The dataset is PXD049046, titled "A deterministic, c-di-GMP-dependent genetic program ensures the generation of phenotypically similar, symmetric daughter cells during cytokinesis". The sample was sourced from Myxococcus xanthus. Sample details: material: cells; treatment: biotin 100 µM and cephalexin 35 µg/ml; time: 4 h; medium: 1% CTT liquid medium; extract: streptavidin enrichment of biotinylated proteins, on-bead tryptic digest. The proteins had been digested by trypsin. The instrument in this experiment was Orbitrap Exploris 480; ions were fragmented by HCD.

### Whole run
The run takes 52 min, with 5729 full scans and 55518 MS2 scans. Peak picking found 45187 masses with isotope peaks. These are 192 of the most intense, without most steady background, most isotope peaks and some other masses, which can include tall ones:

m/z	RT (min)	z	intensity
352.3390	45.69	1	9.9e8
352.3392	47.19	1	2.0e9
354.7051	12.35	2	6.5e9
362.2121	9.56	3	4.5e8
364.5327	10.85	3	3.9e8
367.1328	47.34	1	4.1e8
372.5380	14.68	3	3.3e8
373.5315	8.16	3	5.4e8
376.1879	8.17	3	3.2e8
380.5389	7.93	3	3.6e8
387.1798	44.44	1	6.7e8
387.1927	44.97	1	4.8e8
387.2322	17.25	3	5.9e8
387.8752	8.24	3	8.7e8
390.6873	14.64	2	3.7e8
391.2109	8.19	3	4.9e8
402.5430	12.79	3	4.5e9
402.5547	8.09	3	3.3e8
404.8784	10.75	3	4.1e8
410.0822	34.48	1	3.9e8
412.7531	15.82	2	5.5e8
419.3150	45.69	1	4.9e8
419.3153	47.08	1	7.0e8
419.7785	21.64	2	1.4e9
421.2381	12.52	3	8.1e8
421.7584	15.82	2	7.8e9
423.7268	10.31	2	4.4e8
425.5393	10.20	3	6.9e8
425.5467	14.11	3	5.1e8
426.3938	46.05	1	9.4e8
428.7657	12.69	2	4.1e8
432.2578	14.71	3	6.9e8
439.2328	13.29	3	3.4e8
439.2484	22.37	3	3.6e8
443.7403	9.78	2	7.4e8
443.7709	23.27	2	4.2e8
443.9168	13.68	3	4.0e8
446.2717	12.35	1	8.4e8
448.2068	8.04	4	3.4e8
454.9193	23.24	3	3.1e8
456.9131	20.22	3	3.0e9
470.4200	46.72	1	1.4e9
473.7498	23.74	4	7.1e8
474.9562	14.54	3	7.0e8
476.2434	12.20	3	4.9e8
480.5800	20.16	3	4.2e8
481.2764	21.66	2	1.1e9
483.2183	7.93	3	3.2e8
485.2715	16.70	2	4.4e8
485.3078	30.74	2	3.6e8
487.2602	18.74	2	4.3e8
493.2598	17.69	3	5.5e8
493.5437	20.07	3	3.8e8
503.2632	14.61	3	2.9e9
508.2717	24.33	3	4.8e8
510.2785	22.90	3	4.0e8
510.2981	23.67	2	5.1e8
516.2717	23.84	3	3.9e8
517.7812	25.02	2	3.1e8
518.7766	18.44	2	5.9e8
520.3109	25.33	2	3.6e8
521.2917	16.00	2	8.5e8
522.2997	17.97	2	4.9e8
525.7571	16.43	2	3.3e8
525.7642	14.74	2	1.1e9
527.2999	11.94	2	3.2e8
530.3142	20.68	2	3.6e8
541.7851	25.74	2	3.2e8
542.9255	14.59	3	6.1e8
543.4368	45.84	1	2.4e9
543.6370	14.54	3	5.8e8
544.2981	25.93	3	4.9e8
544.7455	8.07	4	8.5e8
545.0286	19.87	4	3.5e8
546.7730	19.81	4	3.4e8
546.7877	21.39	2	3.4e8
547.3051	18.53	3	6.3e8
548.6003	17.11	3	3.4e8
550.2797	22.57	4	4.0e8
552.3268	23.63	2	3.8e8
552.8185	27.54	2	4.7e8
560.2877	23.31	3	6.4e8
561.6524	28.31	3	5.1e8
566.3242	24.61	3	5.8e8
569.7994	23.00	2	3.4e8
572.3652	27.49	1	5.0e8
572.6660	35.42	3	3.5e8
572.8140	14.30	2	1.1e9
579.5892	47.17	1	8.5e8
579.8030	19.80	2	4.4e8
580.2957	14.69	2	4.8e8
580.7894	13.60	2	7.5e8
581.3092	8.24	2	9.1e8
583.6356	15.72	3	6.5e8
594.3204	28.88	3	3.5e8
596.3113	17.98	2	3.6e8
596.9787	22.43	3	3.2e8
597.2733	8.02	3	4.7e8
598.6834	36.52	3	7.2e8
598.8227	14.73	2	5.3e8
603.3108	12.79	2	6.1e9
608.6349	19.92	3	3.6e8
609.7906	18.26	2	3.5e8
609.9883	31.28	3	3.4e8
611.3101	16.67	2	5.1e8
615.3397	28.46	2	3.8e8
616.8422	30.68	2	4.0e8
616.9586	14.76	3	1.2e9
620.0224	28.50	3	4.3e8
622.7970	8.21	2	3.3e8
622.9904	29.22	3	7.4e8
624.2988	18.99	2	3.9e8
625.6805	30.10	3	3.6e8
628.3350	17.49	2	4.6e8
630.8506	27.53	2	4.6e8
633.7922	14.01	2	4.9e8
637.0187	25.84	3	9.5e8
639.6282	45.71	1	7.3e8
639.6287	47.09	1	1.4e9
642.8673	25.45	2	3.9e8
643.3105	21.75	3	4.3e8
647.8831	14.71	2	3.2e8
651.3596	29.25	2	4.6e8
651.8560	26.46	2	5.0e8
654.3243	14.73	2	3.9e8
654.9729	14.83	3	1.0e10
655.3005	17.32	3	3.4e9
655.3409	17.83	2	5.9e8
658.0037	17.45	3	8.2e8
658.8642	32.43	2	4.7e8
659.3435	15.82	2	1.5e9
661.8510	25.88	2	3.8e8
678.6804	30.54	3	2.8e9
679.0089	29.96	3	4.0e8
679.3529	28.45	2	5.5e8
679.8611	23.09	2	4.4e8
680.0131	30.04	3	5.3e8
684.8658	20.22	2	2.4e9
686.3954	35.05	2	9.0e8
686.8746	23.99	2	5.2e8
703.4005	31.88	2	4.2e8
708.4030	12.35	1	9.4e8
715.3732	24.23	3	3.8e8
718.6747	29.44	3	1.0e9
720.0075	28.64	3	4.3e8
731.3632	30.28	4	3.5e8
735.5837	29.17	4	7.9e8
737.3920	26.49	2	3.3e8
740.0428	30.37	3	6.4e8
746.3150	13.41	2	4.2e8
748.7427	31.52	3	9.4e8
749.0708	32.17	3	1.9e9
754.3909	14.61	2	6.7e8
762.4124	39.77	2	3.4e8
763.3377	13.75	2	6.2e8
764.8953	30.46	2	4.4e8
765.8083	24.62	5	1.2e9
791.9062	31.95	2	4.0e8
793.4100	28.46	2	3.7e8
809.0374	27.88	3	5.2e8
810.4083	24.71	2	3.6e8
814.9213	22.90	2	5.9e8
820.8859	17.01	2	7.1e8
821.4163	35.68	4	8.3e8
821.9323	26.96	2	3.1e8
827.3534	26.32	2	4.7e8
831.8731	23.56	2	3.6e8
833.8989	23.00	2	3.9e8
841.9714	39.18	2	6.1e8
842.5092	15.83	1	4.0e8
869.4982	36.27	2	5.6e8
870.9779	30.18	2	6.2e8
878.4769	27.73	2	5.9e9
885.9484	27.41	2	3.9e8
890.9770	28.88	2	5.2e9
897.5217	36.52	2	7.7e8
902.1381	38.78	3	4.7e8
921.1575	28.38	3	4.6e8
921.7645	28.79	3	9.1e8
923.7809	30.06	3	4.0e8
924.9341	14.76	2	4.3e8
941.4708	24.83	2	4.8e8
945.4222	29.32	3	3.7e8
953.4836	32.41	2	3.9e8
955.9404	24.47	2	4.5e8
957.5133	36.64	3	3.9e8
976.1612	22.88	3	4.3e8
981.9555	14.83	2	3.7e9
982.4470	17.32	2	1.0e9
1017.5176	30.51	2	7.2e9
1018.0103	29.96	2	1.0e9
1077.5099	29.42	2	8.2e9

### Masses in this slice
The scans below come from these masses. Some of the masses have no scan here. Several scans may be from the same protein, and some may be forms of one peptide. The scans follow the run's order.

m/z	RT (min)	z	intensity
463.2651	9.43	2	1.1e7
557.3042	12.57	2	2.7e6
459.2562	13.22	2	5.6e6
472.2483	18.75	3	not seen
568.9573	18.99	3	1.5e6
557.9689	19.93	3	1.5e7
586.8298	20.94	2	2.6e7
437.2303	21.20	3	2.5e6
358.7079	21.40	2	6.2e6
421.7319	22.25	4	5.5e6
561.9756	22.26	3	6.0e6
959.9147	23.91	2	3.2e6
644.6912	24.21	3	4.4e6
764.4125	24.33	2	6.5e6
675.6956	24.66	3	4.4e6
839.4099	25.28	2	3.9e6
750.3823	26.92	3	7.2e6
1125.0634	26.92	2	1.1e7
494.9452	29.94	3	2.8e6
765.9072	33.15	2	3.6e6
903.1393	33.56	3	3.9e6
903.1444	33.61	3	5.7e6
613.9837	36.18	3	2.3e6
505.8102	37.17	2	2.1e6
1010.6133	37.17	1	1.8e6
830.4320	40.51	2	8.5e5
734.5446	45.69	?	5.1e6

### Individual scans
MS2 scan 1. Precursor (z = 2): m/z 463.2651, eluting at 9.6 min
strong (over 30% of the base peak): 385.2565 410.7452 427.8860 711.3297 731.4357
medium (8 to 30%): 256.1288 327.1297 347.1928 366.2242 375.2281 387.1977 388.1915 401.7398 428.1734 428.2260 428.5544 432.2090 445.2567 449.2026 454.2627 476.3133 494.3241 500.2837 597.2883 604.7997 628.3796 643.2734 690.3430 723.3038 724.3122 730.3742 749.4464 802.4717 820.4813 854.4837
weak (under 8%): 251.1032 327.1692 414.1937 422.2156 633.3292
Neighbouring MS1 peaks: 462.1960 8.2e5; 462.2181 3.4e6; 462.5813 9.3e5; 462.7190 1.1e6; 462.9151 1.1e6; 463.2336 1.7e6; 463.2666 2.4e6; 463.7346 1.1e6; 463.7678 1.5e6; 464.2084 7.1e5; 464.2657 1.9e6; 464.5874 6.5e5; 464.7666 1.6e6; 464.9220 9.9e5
Peptide call: APERSPLR
Certainty: 90%
Competing matches: n/a
Assignments: {"385.2565": "y(3)", "454.2627": "precursor-H2O^2", "628.3796": "y(5)", "854.4837": "y(7)"}

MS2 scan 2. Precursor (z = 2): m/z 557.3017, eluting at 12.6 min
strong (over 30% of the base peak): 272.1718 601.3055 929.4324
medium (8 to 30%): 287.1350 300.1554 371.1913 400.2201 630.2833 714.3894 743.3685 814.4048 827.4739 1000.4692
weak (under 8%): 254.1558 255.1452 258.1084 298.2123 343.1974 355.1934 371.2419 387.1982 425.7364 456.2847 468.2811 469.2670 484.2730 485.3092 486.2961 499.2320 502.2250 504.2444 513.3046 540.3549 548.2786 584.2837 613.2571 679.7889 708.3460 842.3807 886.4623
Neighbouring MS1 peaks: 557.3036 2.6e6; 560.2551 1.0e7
Peptide call: TGQLLPSNQR
Certainty: 90%
Competing matches: n/a
Assignments: {"601.3055": "y(5)", "287.1350": "b(3)", "714.3894": "y(6)", "827.4739": "y(7)", "400.2201": "b(4)", "485.3092": "a(5)", "513.3046": "b(5)", "584.2837": "y(5)-NH3", "469.2670": "y(8)-H2O^2"}
Likely co-fragmented peptide: IADALQDDPR/2 at m/z 557.28, with y(2) 272.1718, b(3) 300.1554, b(4) 371.1913, y(3) 387.1982, b(5) 484.2730, y(4) 502.2250, y(5) 630.2833, y(6) 743.3685, y(7) 814.4048, y(8) 929.4324, y(9) 1000.4692

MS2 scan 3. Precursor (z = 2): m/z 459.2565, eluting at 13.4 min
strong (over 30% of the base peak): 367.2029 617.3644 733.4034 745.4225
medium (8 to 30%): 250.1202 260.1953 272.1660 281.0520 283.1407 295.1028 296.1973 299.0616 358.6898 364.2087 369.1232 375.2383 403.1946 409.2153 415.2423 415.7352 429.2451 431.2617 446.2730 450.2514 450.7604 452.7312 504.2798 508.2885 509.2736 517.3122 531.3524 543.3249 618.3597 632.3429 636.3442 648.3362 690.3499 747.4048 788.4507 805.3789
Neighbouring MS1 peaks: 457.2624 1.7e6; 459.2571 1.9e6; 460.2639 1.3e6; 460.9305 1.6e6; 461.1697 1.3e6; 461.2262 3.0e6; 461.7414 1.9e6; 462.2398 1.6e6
Peptide call: ATQLELSR
Certainty: 98%
Competing matches: n/a
Assignments: {"617.3644": "y(5)", "745.4225": "y(6)", "504.2798": "y(4)", "364.2087": "y(6)-H2O^2", "450.2514": "precursor-H2O^2", "375.2383": "y(3)", "283.1407": "b(3)-H2O"}

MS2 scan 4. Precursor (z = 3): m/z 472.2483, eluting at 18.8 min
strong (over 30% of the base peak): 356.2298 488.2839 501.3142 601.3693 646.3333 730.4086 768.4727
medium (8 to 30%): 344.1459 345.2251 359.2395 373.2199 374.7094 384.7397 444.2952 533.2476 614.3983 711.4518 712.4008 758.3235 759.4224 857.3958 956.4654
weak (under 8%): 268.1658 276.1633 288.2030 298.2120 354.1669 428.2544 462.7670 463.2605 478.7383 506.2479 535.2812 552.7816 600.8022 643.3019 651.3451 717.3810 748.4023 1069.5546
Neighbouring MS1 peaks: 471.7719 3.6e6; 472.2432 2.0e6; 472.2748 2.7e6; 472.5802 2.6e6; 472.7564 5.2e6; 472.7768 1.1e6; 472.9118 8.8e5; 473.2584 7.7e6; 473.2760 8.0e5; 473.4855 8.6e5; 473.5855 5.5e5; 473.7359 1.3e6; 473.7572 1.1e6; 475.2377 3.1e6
Peptide call: LTMLVVDHTEEK
Certainty: 90%
Competing matches: n/a
Assignments: {"857.3958": "y(7)", "956.4654": "y(8)", "758.3235": "y(6)", "535.2812": "y(9)^2", "1069.5546": "y(9)", "478.7383": "y(8)^2", "643.3019": "y(5)", "600.8022": "y(10)^2", "506.2479": "y(4)"}
Likely co-fragmented peptide: SSGPLGVGLR/2 at m/z 471.77, with y(2) 288.2030, y(3) 345.2251, y(4) 444.2952, y(5) 501.3142, y(6) 614.3983, y(7) 711.4518, y(8) 768.4727

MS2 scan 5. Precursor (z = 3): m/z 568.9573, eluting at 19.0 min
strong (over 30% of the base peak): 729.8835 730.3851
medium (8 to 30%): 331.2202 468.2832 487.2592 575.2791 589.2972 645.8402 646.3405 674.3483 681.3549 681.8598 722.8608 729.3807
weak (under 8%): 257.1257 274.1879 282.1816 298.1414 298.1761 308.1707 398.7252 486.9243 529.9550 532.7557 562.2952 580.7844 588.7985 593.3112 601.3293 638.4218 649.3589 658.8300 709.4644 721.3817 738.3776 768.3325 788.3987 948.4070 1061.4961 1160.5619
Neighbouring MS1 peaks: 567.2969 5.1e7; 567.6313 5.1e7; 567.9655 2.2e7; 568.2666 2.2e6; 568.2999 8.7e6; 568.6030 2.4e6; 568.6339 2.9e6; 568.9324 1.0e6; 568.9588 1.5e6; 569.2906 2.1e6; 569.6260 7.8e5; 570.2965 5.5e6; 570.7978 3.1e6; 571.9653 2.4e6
Peptide call: TQTTIVLTSMKEDTH
Certainty: 65%
Competing matches: other (35%)
Assignments: {"729.3807": "y(13)-H2O^2", "948.4070": "y(8)", "738.3776": "y(13)^2", "580.7844": "y(10)^2", "1160.5619": "y(10)", "1061.4961": "y(9)", "257.1257": "y(2)"}

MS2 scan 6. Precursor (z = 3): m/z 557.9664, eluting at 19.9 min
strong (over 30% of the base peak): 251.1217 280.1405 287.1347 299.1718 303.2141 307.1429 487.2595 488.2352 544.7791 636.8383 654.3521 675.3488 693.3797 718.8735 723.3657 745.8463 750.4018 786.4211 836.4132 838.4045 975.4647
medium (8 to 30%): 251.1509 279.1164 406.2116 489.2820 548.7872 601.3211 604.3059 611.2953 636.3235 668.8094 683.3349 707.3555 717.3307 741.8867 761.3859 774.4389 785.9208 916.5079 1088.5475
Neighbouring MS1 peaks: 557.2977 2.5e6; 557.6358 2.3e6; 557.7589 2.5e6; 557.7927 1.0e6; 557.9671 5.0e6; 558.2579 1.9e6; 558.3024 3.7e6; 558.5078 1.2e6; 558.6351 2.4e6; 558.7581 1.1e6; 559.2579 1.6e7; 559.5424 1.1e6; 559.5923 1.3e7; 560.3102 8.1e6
Peptide call: TANIALLHYADGEKR
Certainty: 99%
Competing matches: n/a
Assignments: {"636.8383": "y(11)^2", "750.4018": "y(13)^2", "838.4045": "y(7)", "975.4647": "y(8)", "675.3488": "y(6)", "488.2352": "y(8)^2", "287.1347": "b(3)", "299.1718": "int. ANI", "303.2141": "y(2)", "544.7791": "y(9)^2", "693.3797": "y(12)^2", "489.2820": "y(4)", "601.3211": "y(10)^2", "1088.5475": "y(9)", "741.8867": "y(13)-NH3^2", "251.1509": "int. LH", "604.3059": "y(5)", "785.9208": "y(14)^2"}

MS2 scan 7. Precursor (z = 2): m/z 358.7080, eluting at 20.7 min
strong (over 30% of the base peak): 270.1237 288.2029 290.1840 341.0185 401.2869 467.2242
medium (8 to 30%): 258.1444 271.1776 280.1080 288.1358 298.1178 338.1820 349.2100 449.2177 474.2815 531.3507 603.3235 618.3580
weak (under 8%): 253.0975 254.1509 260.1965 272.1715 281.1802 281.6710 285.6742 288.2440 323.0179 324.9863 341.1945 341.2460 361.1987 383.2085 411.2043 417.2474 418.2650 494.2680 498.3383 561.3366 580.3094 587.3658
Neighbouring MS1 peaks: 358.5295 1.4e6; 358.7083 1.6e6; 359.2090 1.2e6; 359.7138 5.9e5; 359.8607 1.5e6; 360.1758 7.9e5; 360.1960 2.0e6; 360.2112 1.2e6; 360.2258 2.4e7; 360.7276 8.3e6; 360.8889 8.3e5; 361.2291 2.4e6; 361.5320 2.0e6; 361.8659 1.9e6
Peptide call: no reliable match

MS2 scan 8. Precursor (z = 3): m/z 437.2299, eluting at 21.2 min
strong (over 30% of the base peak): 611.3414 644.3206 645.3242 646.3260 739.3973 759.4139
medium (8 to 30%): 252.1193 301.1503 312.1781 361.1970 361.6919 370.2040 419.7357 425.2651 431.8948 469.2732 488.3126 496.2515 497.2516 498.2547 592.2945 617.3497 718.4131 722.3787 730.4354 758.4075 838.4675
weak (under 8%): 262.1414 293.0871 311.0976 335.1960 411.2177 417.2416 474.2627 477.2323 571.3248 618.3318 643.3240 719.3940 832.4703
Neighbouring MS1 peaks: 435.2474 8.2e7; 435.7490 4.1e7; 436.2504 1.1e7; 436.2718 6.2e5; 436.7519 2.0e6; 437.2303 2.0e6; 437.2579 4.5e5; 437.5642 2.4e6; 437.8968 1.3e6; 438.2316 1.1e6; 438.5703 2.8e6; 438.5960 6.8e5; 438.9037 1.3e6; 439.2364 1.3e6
Peptide call: GNSNVVQWLHR
Certainty: 99%
Competing matches: n/a
Assignments: {"611.3414": "y(4)", "739.3973": "y(5)", "312.1781": "y(2)", "425.2651": "y(3)", "838.4675": "y(6)", "361.6919": "y(5)-NH3^2", "419.7357": "y(6)^2", "469.2732": "y(7)^2", "301.1503": "int. SNV", "370.2040": "y(5)^2", "722.3787": "y(5)-NH3"}

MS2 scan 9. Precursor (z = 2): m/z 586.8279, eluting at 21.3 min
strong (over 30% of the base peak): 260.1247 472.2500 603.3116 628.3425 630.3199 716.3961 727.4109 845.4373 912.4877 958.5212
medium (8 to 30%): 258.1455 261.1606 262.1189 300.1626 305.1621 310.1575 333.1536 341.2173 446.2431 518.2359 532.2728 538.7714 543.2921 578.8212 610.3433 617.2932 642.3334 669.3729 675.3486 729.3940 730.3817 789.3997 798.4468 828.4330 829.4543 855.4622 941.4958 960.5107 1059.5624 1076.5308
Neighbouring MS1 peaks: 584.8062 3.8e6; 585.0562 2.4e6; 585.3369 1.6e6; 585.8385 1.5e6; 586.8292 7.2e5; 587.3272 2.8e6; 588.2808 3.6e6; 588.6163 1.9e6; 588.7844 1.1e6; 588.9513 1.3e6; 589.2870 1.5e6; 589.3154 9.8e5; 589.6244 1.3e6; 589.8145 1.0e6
Peptide call: LFGGAVGVPAER
Certainty: 90%
Competing matches: n/a
Assignments: {"912.4877": "y(10)", "628.3425": "y(6)", "727.4109": "y(7)", "472.2500": "y(4)", "798.4468": "b(9)", "333.1536": "int. FGGA", "855.4622": "y(9)", "446.2431": "b(5)", "261.1606": "b(2)", "1059.5624": "y(11)", "262.1189": "int. FGG"}
Likely co-fragmented peptide: TILELAEQQK/2 at m/z 586.83, with y(4) 532.2728, y(5) 603.3116, y(6) 716.3961, y(7) 845.4373, y(8) 958.5212

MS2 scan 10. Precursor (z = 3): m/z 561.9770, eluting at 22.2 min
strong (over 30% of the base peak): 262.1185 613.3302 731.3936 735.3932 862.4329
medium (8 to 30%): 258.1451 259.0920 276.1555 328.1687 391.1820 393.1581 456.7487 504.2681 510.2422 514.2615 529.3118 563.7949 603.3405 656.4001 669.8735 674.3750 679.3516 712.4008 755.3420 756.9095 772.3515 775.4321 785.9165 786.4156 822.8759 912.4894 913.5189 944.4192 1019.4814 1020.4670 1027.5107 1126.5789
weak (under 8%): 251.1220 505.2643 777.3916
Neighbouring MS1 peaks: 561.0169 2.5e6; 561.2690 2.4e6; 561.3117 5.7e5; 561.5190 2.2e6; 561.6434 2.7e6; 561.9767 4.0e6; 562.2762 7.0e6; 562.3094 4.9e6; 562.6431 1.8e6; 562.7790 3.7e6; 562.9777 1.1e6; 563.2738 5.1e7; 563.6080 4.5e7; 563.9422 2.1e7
Compared with scan 4, the neutral mass is about 269.19 Da heavier. Shifted by that mass, divided by the ion's charge: scan 4's y(4) to 775.4321 (y(6) here), y(5) to 912.4894 (y(7) here), y(6) to 1027.5107 (y(8) here), y(7) to 1126.5789 (y(9) here), y(8)^2 to 613.3302 (y(10)^2 here).
Peptide call: LTMLVVDHTEEKLR
Certainty: 99%
Competing matches: n/a
Assignments: {"735.3932": "y(12)^2", "613.3302": "y(10)^2", "669.8735": "y(11)^2", "563.7949": "y(9)^2", "786.4156": "y(13)^2 iso1", "785.9165": "y(13)^2", "1027.5107": "y(8)", "456.7487": "y(7)^2", "328.1687": "b(3)-H2O", "775.4321": "y(6)", "912.4894": "y(7)", "1126.5789": "y(9)", "514.2615": "y(8)^2"}
Likely co-fragmented peptide: NFMGAVIDEK/2 at m/z 562.27, with b(2) 262.1185, y(2) 276.1555, y(3) 391.1820, b(3) 393.1581, y(4) 504.2681, y(6) 674.3750, y(7) 731.3936, y(8) 862.4329

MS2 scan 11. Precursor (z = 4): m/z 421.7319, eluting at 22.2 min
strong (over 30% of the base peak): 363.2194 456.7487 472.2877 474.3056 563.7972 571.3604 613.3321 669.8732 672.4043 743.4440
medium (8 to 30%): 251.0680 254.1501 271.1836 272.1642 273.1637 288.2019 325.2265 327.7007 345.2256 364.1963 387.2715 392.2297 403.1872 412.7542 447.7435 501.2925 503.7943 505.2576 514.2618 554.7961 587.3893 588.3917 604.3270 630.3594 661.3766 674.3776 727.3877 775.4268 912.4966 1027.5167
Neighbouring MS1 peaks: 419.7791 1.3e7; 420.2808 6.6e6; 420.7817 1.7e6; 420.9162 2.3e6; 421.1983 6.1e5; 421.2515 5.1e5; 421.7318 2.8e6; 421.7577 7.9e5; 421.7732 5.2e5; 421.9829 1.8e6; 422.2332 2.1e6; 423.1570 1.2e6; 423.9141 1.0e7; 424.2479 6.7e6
The same neutral mass as scan 10, in a different charge state and at about the same time. Shared peaks include that scan's y(6), y(7), y(7)^2, y(8), y(8)^2, y(9)^2, y(10)^2 and y(11)^2.
Peptide call: LTMLVVDHTEEKLR
Certainty: 99%
Competing matches: n/a
Assignments: {"669.8732": "y(11)^2", "613.3321": "y(10)^2", "563.7972": "y(9)^2", "456.7487": "y(7)^2", "775.4268": "y(6)", "514.2618": "y(8)^2", "674.3776": "y(5)", "288.2019": "y(2)", "604.3270": "y(10)-H2O^2", "1027.5167": "y(8)", "505.2576": "y(8)-H2O^2", "447.7435": "y(7)-H2O^2", "912.4966": "y(7)", "554.7961": "y(9)-H2O^2"}

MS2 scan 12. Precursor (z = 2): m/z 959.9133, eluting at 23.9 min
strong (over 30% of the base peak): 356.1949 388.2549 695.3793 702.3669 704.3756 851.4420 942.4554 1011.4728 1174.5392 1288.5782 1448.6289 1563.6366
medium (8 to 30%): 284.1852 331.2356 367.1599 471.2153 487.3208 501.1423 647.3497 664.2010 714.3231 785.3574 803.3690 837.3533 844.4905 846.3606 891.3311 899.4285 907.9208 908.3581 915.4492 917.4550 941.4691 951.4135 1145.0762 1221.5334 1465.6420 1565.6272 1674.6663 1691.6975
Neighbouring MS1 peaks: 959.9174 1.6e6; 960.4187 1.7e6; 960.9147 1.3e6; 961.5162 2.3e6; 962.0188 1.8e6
Peptide call: NLQDC(+57.02)NYC(+57.02)FGC(+57.02)VGLAK
Certainty: 99%
Competing matches: n/a
Assignments: {"1011.4728": "y(9)", "1563.6366": "y(13)", "704.3756": "y(7)", "388.2549": "y(4)", "1174.5392": "y(10)", "851.4420": "y(8)", "1288.5782": "y(11)", "1448.6289": "y(12)", "356.1949": "b(3)", "837.3533": "y(14)-H2O^2", "1691.6975": "y(14)", "908.3581": "b(7)", "487.3208": "y(5)", "647.3497": "y(6)", "891.3311": "b(7)-NH3", "471.2153": "b(4)", "951.4135": "precursor-NH3^2", "846.3606": "y(14)^2", "1674.6663": "y(14)-NH3", "331.2356": "y(3)"}

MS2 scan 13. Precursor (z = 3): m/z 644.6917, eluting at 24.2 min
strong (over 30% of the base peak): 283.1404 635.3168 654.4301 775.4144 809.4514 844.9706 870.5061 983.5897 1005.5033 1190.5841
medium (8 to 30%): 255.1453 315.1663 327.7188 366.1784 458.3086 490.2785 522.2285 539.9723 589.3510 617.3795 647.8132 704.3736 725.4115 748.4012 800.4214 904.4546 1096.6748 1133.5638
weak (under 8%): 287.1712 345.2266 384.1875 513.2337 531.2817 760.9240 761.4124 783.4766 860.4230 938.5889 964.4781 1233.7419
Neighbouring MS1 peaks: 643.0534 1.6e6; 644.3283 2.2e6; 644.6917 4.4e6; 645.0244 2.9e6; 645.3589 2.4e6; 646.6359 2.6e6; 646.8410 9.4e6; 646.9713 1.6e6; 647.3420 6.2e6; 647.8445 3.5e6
Peptide call: GSVAPASEHLLSEPVIVAR
Certainty: 99%
Competing matches: n/a
Assignments: {"809.4514": "y(15)^2", "844.9706": "y(16)^2", "635.3168": "int. PASEHL", "983.5897": "y(9)", "870.5061": "y(8)", "654.4301": "y(6)", "1096.6748": "y(10)", "315.1663": "b(4)", "522.2285": "int. PASEH", "327.7188": "y(6)^2", "458.3086": "y(4)", "725.4115": "y(13)^2", "783.4766": "y(7)", "760.9240": "y(14)^2", "1233.7419": "y(11)", "287.1712": "a(4)", "345.2266": "y(3)"}

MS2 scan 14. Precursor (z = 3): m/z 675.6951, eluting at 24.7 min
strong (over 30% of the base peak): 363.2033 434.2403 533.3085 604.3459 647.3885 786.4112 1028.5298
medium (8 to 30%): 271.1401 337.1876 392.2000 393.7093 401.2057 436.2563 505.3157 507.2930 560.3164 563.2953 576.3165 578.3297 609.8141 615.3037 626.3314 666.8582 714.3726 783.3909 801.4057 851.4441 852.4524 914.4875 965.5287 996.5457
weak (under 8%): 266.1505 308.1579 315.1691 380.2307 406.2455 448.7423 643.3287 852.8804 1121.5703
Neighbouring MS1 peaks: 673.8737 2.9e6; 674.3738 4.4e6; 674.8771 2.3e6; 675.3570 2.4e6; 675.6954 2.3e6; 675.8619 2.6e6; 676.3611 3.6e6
Peptide call: RGC(+57.02)QIVSINPLPETGLNR via the M+1 peak
Certainty: 90%
Competing matches: n/a
Assignments: {"786.4112": "y(7)", "1028.5298": "b(9)", "996.5457": "y(9)", "393.7093": "y(7)^2", "714.3726": "b(6)", "801.4057": "b(7)", "914.4875": "b(8)", "615.3037": "b(5)", "783.3909": "b(7)-H2O", "560.3164": "y(5)", "392.2000": "b(7)-H2O^2", "401.2057": "b(7)^2", "563.2953": "b(10)^2", "448.7423": "b(8)-H2O^2", "315.1691": "int. SIN", "308.1579": "b(5)^2"}

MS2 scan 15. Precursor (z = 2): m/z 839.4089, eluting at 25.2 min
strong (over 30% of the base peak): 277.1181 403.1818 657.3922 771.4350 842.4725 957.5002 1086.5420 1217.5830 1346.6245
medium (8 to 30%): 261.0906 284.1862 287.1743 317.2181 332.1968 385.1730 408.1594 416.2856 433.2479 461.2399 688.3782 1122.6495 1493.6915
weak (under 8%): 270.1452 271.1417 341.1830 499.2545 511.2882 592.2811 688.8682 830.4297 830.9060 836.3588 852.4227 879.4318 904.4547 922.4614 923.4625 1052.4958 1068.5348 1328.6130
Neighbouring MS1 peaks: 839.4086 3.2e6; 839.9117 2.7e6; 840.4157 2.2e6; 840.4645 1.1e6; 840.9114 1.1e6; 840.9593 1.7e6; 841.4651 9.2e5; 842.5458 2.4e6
Peptide call: ALFEMEDANPGSVVAK
Certainty: 99%
Competing matches: n/a
Assignments: {"657.3922": "y(7)", "1086.5420": "y(11)", "1217.5830": "y(12)", "277.1181": "int. FE", "957.5002": "y(10)", "771.4350": "y(8)", "1346.6245": "y(13)", "842.4725": "y(9)", "332.1968": "b(3)", "461.2399": "b(4)", "317.2181": "y(3)", "408.1594": "int. FEM", "1493.6915": "y(14)", "416.2856": "y(4)", "261.0906": "int. EM", "592.2811": "b(5)", "1328.6130": "y(13)-H2O", "1068.5348": "y(11)-H2O", "341.1830": "int. PGSV", "511.2882": "int. PGSVVA"}

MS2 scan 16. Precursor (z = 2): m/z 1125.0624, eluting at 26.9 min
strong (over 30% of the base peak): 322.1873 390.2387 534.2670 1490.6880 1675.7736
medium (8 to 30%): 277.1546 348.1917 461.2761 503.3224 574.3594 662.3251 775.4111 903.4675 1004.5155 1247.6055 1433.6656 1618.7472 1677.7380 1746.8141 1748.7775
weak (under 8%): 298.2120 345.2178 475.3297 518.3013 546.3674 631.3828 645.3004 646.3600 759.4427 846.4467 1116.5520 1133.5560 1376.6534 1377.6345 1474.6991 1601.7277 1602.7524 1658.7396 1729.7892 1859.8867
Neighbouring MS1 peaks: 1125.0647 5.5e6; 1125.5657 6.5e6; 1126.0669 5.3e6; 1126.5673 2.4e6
Peptide call: LIYLAGQGGENETGALQPDFR
Certainty: 99%
Competing matches: n/a
Assignments: {"534.2670": "y(4)", "322.1873": "y(2)", "1675.7736": "y(16)", "1490.6880": "y(14)", "390.2387": "b(3)", "662.3251": "y(5)", "1746.8141": "y(17)", "1004.5155": "y(9)", "461.2761": "int. IYLA", "903.4675": "y(8)", "1433.6656": "y(13)", "1247.6055": "y(11)", "775.4111": "y(6)", "503.3224": "b(4)", "277.1546": "int. IY", "574.3594": "b(5)", "348.1917": "int. YLA", "1618.7472": "y(15)", "1133.5560": "y(10)", "759.4427": "b(7)", "1658.7396": "y(16)-NH3", "475.3297": "a(4)", "846.4467": "y(7)", "1859.8867": "y(18)", "546.3674": "a(5)", "645.3004": "y(5)-NH3", "1601.7277": "y(15)-NH3", "1376.6534": "y(12)", "631.3828": "b(6)", "1729.7892": "y(17)-NH3"}

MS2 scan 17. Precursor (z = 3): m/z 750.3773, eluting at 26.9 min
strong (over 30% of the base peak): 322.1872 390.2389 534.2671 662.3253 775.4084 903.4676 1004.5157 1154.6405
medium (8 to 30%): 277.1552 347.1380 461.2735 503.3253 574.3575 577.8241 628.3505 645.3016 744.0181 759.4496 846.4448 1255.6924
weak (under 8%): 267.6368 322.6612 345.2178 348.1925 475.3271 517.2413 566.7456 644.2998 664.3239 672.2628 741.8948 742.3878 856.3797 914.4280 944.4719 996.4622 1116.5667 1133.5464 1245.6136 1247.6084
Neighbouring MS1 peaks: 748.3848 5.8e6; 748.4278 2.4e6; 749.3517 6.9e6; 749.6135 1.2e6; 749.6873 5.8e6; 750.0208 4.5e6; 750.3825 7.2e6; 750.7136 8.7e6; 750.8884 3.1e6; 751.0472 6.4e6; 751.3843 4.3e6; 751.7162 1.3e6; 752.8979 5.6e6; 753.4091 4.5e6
Same neutral mass as scan 16, at another charge and at about the same time. The peaks in common include that scan's y(2), y(4), y(5), y(6), y(7), y(8), y(9) and y(11).
Peptide call: LIYLAGQGGENETGALQPDFR
Certainty: 99%
Competing matches: n/a
Assignments: {"534.2671": "y(4)", "322.1872": "y(2)", "903.4676": "y(8)", "662.3253": "y(5)", "390.2389": "b(3)", "775.4084": "y(6)", "1004.5157": "y(9)", "846.4448": "y(7)", "461.2735": "int. IYLA", "574.3575": "b(5)", "277.1552": "int. IY", "645.3016": "y(5)-NH3", "503.3253": "b(4)", "267.6368": "y(4)^2", "348.1925": "int. YLA", "1116.5667": "b(11)", "322.6612": "y(5)-H2O^2", "1247.6084": "y(11)", "475.3271": "a(4)", "1245.6136": "b(12)", "517.2413": "y(4)-NH3"}

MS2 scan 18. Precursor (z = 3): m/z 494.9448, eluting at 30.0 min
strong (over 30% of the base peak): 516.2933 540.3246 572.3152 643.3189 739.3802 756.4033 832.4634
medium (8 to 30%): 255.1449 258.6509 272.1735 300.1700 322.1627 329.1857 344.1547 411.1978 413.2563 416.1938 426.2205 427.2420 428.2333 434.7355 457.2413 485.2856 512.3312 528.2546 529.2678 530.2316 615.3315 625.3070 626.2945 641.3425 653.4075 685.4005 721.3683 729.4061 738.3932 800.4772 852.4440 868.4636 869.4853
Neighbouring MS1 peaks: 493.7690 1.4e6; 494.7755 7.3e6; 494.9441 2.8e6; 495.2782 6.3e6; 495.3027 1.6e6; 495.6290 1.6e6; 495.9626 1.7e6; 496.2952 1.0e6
Peptide call: KDFHILNVPFPR
Certainty: 99%
Competing matches: n/a
Assignments: {"516.2933": "y(4)", "528.2546": "b(4)", "272.1735": "y(2)", "729.4061": "y(6)", "434.7355": "b(7)^2", "255.1449": "y(2)-NH3", "641.3425": "b(5)", "258.6509": "y(4)^2", "868.4636": "b(7)", "426.2205": "b(7)-NH3^2"}
Likely co-fragmented peptide: RVGNLLFLSGVGPR/3 at m/z 495.63, with b(4) 427.2420, y(5) 485.2856, b(5) 540.3246, y(6) 572.3152, b(6) 653.4075, y(7) 685.4005, b(7) 800.4772, y(8) 832.4634

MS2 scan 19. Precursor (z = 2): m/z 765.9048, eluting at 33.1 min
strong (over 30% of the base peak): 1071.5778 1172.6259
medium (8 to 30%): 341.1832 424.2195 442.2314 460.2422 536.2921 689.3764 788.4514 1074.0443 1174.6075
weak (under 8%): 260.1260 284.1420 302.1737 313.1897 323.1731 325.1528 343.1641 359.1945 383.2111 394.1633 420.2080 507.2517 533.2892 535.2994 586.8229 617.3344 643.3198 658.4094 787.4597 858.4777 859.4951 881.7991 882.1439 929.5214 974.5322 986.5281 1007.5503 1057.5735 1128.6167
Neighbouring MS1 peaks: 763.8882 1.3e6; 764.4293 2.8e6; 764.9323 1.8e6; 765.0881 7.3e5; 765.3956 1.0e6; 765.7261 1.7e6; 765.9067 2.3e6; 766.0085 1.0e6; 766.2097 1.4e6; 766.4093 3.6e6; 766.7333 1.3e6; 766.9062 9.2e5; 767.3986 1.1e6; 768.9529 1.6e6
Peptide call: ASTVTPWVGVIMGGR
Certainty: 99%
Competing matches: n/a
Assignments: {"1071.5778": "y(10)", "1172.6259": "y(11)", "689.3764": "y(7)", "536.2921": "y(10)^2", "788.4514": "y(8)", "341.1832": "b(4)-H2O", "460.2422": "b(5)", "442.2314": "b(5)-H2O", "974.5322": "y(9)", "284.1420": "int. PW", "533.2892": "y(5)", "383.2111": "int. PWV", "420.2080": "y(4)", "586.8229": "y(11)^2", "260.1260": "b(3)", "359.1945": "b(4)", "302.1737": "int. TVT"}

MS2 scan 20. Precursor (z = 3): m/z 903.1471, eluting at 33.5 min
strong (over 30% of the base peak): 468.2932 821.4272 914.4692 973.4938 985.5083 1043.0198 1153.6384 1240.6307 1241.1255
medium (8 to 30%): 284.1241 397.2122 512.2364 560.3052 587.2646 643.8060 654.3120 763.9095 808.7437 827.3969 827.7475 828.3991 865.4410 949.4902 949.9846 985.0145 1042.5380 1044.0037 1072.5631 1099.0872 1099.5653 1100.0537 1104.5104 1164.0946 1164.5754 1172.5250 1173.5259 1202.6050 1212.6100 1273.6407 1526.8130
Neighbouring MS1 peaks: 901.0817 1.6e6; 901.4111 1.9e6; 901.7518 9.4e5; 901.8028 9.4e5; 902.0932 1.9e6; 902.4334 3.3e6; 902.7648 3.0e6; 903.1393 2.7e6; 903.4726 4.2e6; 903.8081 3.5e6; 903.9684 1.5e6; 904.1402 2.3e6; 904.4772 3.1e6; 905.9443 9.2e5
Peptide call: IIGPELDAAWN(+0.98)GGMKPTC(+57.02)TLIPVPR
Certainty: 90%
Competing matches: n/a
Assignments: {"1241.1255": "y(23)^2", "1043.0198": "y(19)^2", "1153.6384": "y(10)", "985.5083": "y(18)^2", "821.4272": "y(15)^2", "468.2932": "y(4)", "914.4692": "y(16)^2", "1099.5653": "y(20)^2", "808.7437": "y(22)^3", "949.9846": "y(17)^2", "284.1241": "int. GPE", "827.7475": "y(23)^3", "763.9095": "y(14)^2", "1212.6100": "y(22)^2", "1164.0946": "y(21)^2", "397.2122": "int. IGPE", "865.4410": "y(24)^3", "1526.8130": "y(14)", "1164.5754": "b(11)-NH3"}

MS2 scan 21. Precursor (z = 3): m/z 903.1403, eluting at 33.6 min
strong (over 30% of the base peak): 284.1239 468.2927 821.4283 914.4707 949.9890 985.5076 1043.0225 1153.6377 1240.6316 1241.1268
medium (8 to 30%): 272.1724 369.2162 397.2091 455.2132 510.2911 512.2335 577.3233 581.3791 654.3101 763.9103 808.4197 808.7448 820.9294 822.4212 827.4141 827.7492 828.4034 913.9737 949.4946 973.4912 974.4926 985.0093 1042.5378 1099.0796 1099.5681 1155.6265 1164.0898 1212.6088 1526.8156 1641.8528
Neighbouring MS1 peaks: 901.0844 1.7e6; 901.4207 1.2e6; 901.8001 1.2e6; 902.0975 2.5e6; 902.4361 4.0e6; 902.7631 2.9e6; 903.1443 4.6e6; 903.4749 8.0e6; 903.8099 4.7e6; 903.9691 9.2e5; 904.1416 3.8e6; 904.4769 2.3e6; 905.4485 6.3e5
The same precursor as scan 20 and at about the same time. Recurring here: that scan's y(18)^2, y(19)^2, y(20)^2, y(21)^2, y(22)^2, y(22)^3, y(23)^2 and y(23)^3.
Peptide call: IIGPELDAAWN(+0.98)GGMKPTC(+57.02)TLIPVPR
Certainty: 99%
Competing matches: n/a
Assignments: {"1241.1268": "y(23)^2", "1043.0225": "y(19)^2", "1153.6377": "y(10)", "468.2927": "y(4)", "914.4707": "y(16)^2", "985.5076": "y(18)^2", "821.4283": "y(15)^2", "284.1239": "int. GPE", "949.9890": "y(17)^2", "1099.5681": "y(20)^2", "808.7448": "y(22)^3", "763.9103": "y(14)^2", "827.7492": "y(23)^3", "1212.6088": "y(22)^2", "397.2091": "int. IGPE", "1526.8156": "y(14)", "1164.0898": "y(21)^2", "272.1724": "y(2)", "581.3791": "y(5)", "1641.8528": "y(15)", "455.2132": "int. PELD", "577.3233": "y(10)^2", "510.2911": "b(5)"}

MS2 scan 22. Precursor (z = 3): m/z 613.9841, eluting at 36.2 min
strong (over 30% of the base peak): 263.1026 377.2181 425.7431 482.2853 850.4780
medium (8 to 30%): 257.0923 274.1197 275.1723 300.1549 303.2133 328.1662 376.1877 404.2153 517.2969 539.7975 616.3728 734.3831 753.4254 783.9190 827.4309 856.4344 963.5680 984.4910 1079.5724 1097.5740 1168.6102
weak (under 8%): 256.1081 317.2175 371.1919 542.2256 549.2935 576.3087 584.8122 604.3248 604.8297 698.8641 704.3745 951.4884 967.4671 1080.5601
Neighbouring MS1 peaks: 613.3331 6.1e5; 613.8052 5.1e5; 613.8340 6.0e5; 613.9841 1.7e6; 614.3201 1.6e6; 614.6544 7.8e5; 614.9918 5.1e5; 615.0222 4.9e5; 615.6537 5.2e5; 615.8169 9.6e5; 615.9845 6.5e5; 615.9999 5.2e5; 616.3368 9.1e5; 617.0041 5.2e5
Peptide call: WSVADLALQTDHWLGK
Certainty: 99%
Competing matches: n/a
Assignments: {"734.3831": "y(13)^2", "856.4344": "y(7)", "1097.5740": "y(9)", "984.4910": "y(8)", "827.4309": "y(15)^2", "1168.6102": "y(10)", "783.9190": "y(14)^2", "274.1197": "b(2)", "1079.5724": "y(9)-H2O", "300.1549": "int. ADL", "256.1081": "b(2)-H2O", "549.2935": "y(9)^2", "371.1919": "int. ADLA", "967.4671": "y(8)-NH3", "584.8122": "y(10)^2", "317.2175": "y(3)", "1080.5601": "y(9)-NH3", "698.8641": "y(12)^2"}

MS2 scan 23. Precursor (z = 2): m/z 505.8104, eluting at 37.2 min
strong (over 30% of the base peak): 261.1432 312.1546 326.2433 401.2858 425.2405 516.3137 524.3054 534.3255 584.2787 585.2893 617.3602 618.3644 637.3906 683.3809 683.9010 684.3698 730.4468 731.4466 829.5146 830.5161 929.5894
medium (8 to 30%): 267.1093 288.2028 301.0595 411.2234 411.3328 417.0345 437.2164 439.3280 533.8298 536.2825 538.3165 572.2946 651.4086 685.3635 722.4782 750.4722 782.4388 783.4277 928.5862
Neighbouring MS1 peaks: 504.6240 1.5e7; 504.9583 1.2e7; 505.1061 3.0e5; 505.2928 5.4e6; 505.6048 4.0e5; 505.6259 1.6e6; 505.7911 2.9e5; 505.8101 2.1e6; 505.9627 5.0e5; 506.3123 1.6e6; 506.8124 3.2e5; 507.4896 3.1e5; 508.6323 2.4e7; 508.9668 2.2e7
Peptide call: VLLLPDVLE
Certainty: 95%
Competing matches: n/a
Assignments: {"326.2433": "b(3)", "261.1432": "y(2)", "572.2946": "y(5)", "750.4722": "b(7)", "651.4086": "b(6)", "685.3635": "y(6)", "439.3280": "b(4)", "411.3328": "a(4)", "722.4782": "a(7)"}

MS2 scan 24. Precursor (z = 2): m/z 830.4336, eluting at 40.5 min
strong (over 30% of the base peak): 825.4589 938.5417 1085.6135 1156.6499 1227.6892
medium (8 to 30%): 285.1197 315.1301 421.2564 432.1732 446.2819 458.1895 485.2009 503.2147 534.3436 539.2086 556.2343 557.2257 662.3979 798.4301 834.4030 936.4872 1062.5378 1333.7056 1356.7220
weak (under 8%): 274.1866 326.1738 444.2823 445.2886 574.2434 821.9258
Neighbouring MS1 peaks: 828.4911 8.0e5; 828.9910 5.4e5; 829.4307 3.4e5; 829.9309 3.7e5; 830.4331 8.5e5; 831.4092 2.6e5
Peptide call: TSNEAAFLYQLFVR via the M+1 peak
Certainty: 99%
Competing matches: n/a
Assignments: {"1085.6135": "y(8)", "1156.6499": "y(9)", "825.4589": "y(6)", "938.5417": "y(7)", "1227.6892": "y(10)", "662.3979": "y(5)", "315.1301": "int. NEA", "421.2564": "y(3)", "432.1732": "b(4)", "556.2343": "b(6)-H2O", "1356.7220": "y(11)", "485.2009": "b(5)-H2O", "534.3436": "y(4)", "834.4030": "b(8)", "285.1197": "b(3)-H2O", "557.2257": "b(6)-NH3", "503.2147": "b(5)", "574.2434": "b(6)", "274.1866": "y(2)"}

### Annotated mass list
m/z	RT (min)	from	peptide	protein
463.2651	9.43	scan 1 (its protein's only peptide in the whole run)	APERSPLR	MBL fold metallo-hydrolase (A0A7Y4MUJ2) (rests on one peptide)
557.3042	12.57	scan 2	TGQLLPSNQR	Glutathione S-transferase domain protein (Q1DDZ8)
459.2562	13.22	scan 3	ATQLELSR	AsnC-like
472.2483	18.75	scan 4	LTMLVVDHTEEK	Endoribonuclease L-PSP family protein (Q1DBM9)
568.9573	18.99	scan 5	TQTTIVLTSMKEDTH (uncertain)	AsnC-like, if the peptide is right
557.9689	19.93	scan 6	TANIALLHYADGEKR	rplB
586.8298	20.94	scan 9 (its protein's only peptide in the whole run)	LFGGAVGVPAER	Polyprenyl synthetase (A0AAE6G159) (rests on one peptide)
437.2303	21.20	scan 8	GNSNVVQWLHR	Glutathione S-transferase domain protein (Q1DDZ8)
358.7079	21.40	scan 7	not assigned	-
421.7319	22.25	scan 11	LTMLVVDHTEEKLR	Endoribonuclease L-PSP family protein (Q1DBM9)
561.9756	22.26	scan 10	LTMLVVDHTEEKLR	Endoribonuclease L-PSP family protein (Q1DBM9)
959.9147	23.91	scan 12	NLQDC(+57.02)NYC(+57.02)FGC(+57.02)VGLAK	Caib/baif family protein (A0AAE6G7U2)
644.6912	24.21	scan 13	GSVAPASEHLLSEPVIVAR	Oxidoreductase alpha (Molybdopterin) subunit (Q1D4A9)
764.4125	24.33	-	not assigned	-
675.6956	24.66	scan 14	RGC(+57.02)QIVSINPLPETGLNR via the M+1 peak	Oxidoreductase alpha (Molybdopterin) subunit (Q1D4A9)
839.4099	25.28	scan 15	ALFEMEDANPGSVVAK	Oxidoreductase alpha (Molybdopterin) subunit (Q1D4A9)
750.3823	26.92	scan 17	LIYLAGQGGENETGALQPDFR	Endoribonuclease L-PSP family protein (Q1DBM9)
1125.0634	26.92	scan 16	LIYLAGQGGENETGALQPDFR	Endoribonuclease L-PSP family protein (Q1DBM9)
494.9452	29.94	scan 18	KDFHILNVPFPR	Caib/baif family protein (A0AAE6G7U2)
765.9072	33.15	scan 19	ASTVTPWVGVIMGGR	purE
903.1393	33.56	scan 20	IIGPELDAAWN(+0.98)GGMKPTC(+57.02)TLIPVPR	Endoribonuclease L-PSP family protein (Q1DBM9)
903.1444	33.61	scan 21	IIGPELDAAWN(+0.98)GGMKPTC(+57.02)TLIPVPR	Endoribonuclease L-PSP family protein (Q1DBM9)
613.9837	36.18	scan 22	WSVADLALQTDHWLGK	Oxidoreductase alpha (Molybdopterin) subunit (Q1D4A9)
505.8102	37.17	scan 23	VLLLPDVLE	AsnC-like
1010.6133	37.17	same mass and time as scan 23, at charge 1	VLLLPDVLE	AsnC-like
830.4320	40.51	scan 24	TSNEAAFLYQLFVR via the M+1 peak	Oxidoreductase alpha (Molybdopterin) subunit (Q1D4A9)
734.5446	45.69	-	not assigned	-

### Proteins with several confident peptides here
- Scans 2 and 8: 2 peptides of Glutathione S-transferase domain protein (MXAN_0864, Q1DDZ8). These scans cover residues 82-91 and 181-191 of its 208 residues.
- Scans 3 and 23: 2 peptides of Lrp/AsnC family transcriptional regulator (AsnC-like, Q8KM39). These scans cover residues 20-27 and 86-94 of its 158 residues. Scan 5 may belong here too.
- Scans 4, 10, 11, 16, 17, 20 and 21: 4 peptides of Endoribonuclease L-PSP family protein (MXAN_1692, Q1DBM9). These scans cover residues 41-61 and 88-126 of its 144 residues.
- Scans 12 and 18: 2 peptides of Caib/baif family protein (BHS09_09470, A0AAE6G7U2). These scans cover residues 120-147 of its 164 residues.
- Scans 13, 14, 15, 22 and 24: 5 peptides of Oxidoreductase alpha (Molybdopterin) subunit (MXAN_4341, Q1D4A9). These scans cover residues 122-137, 187-200, 268-285, 324-339 and 566-584 of its 792 residues.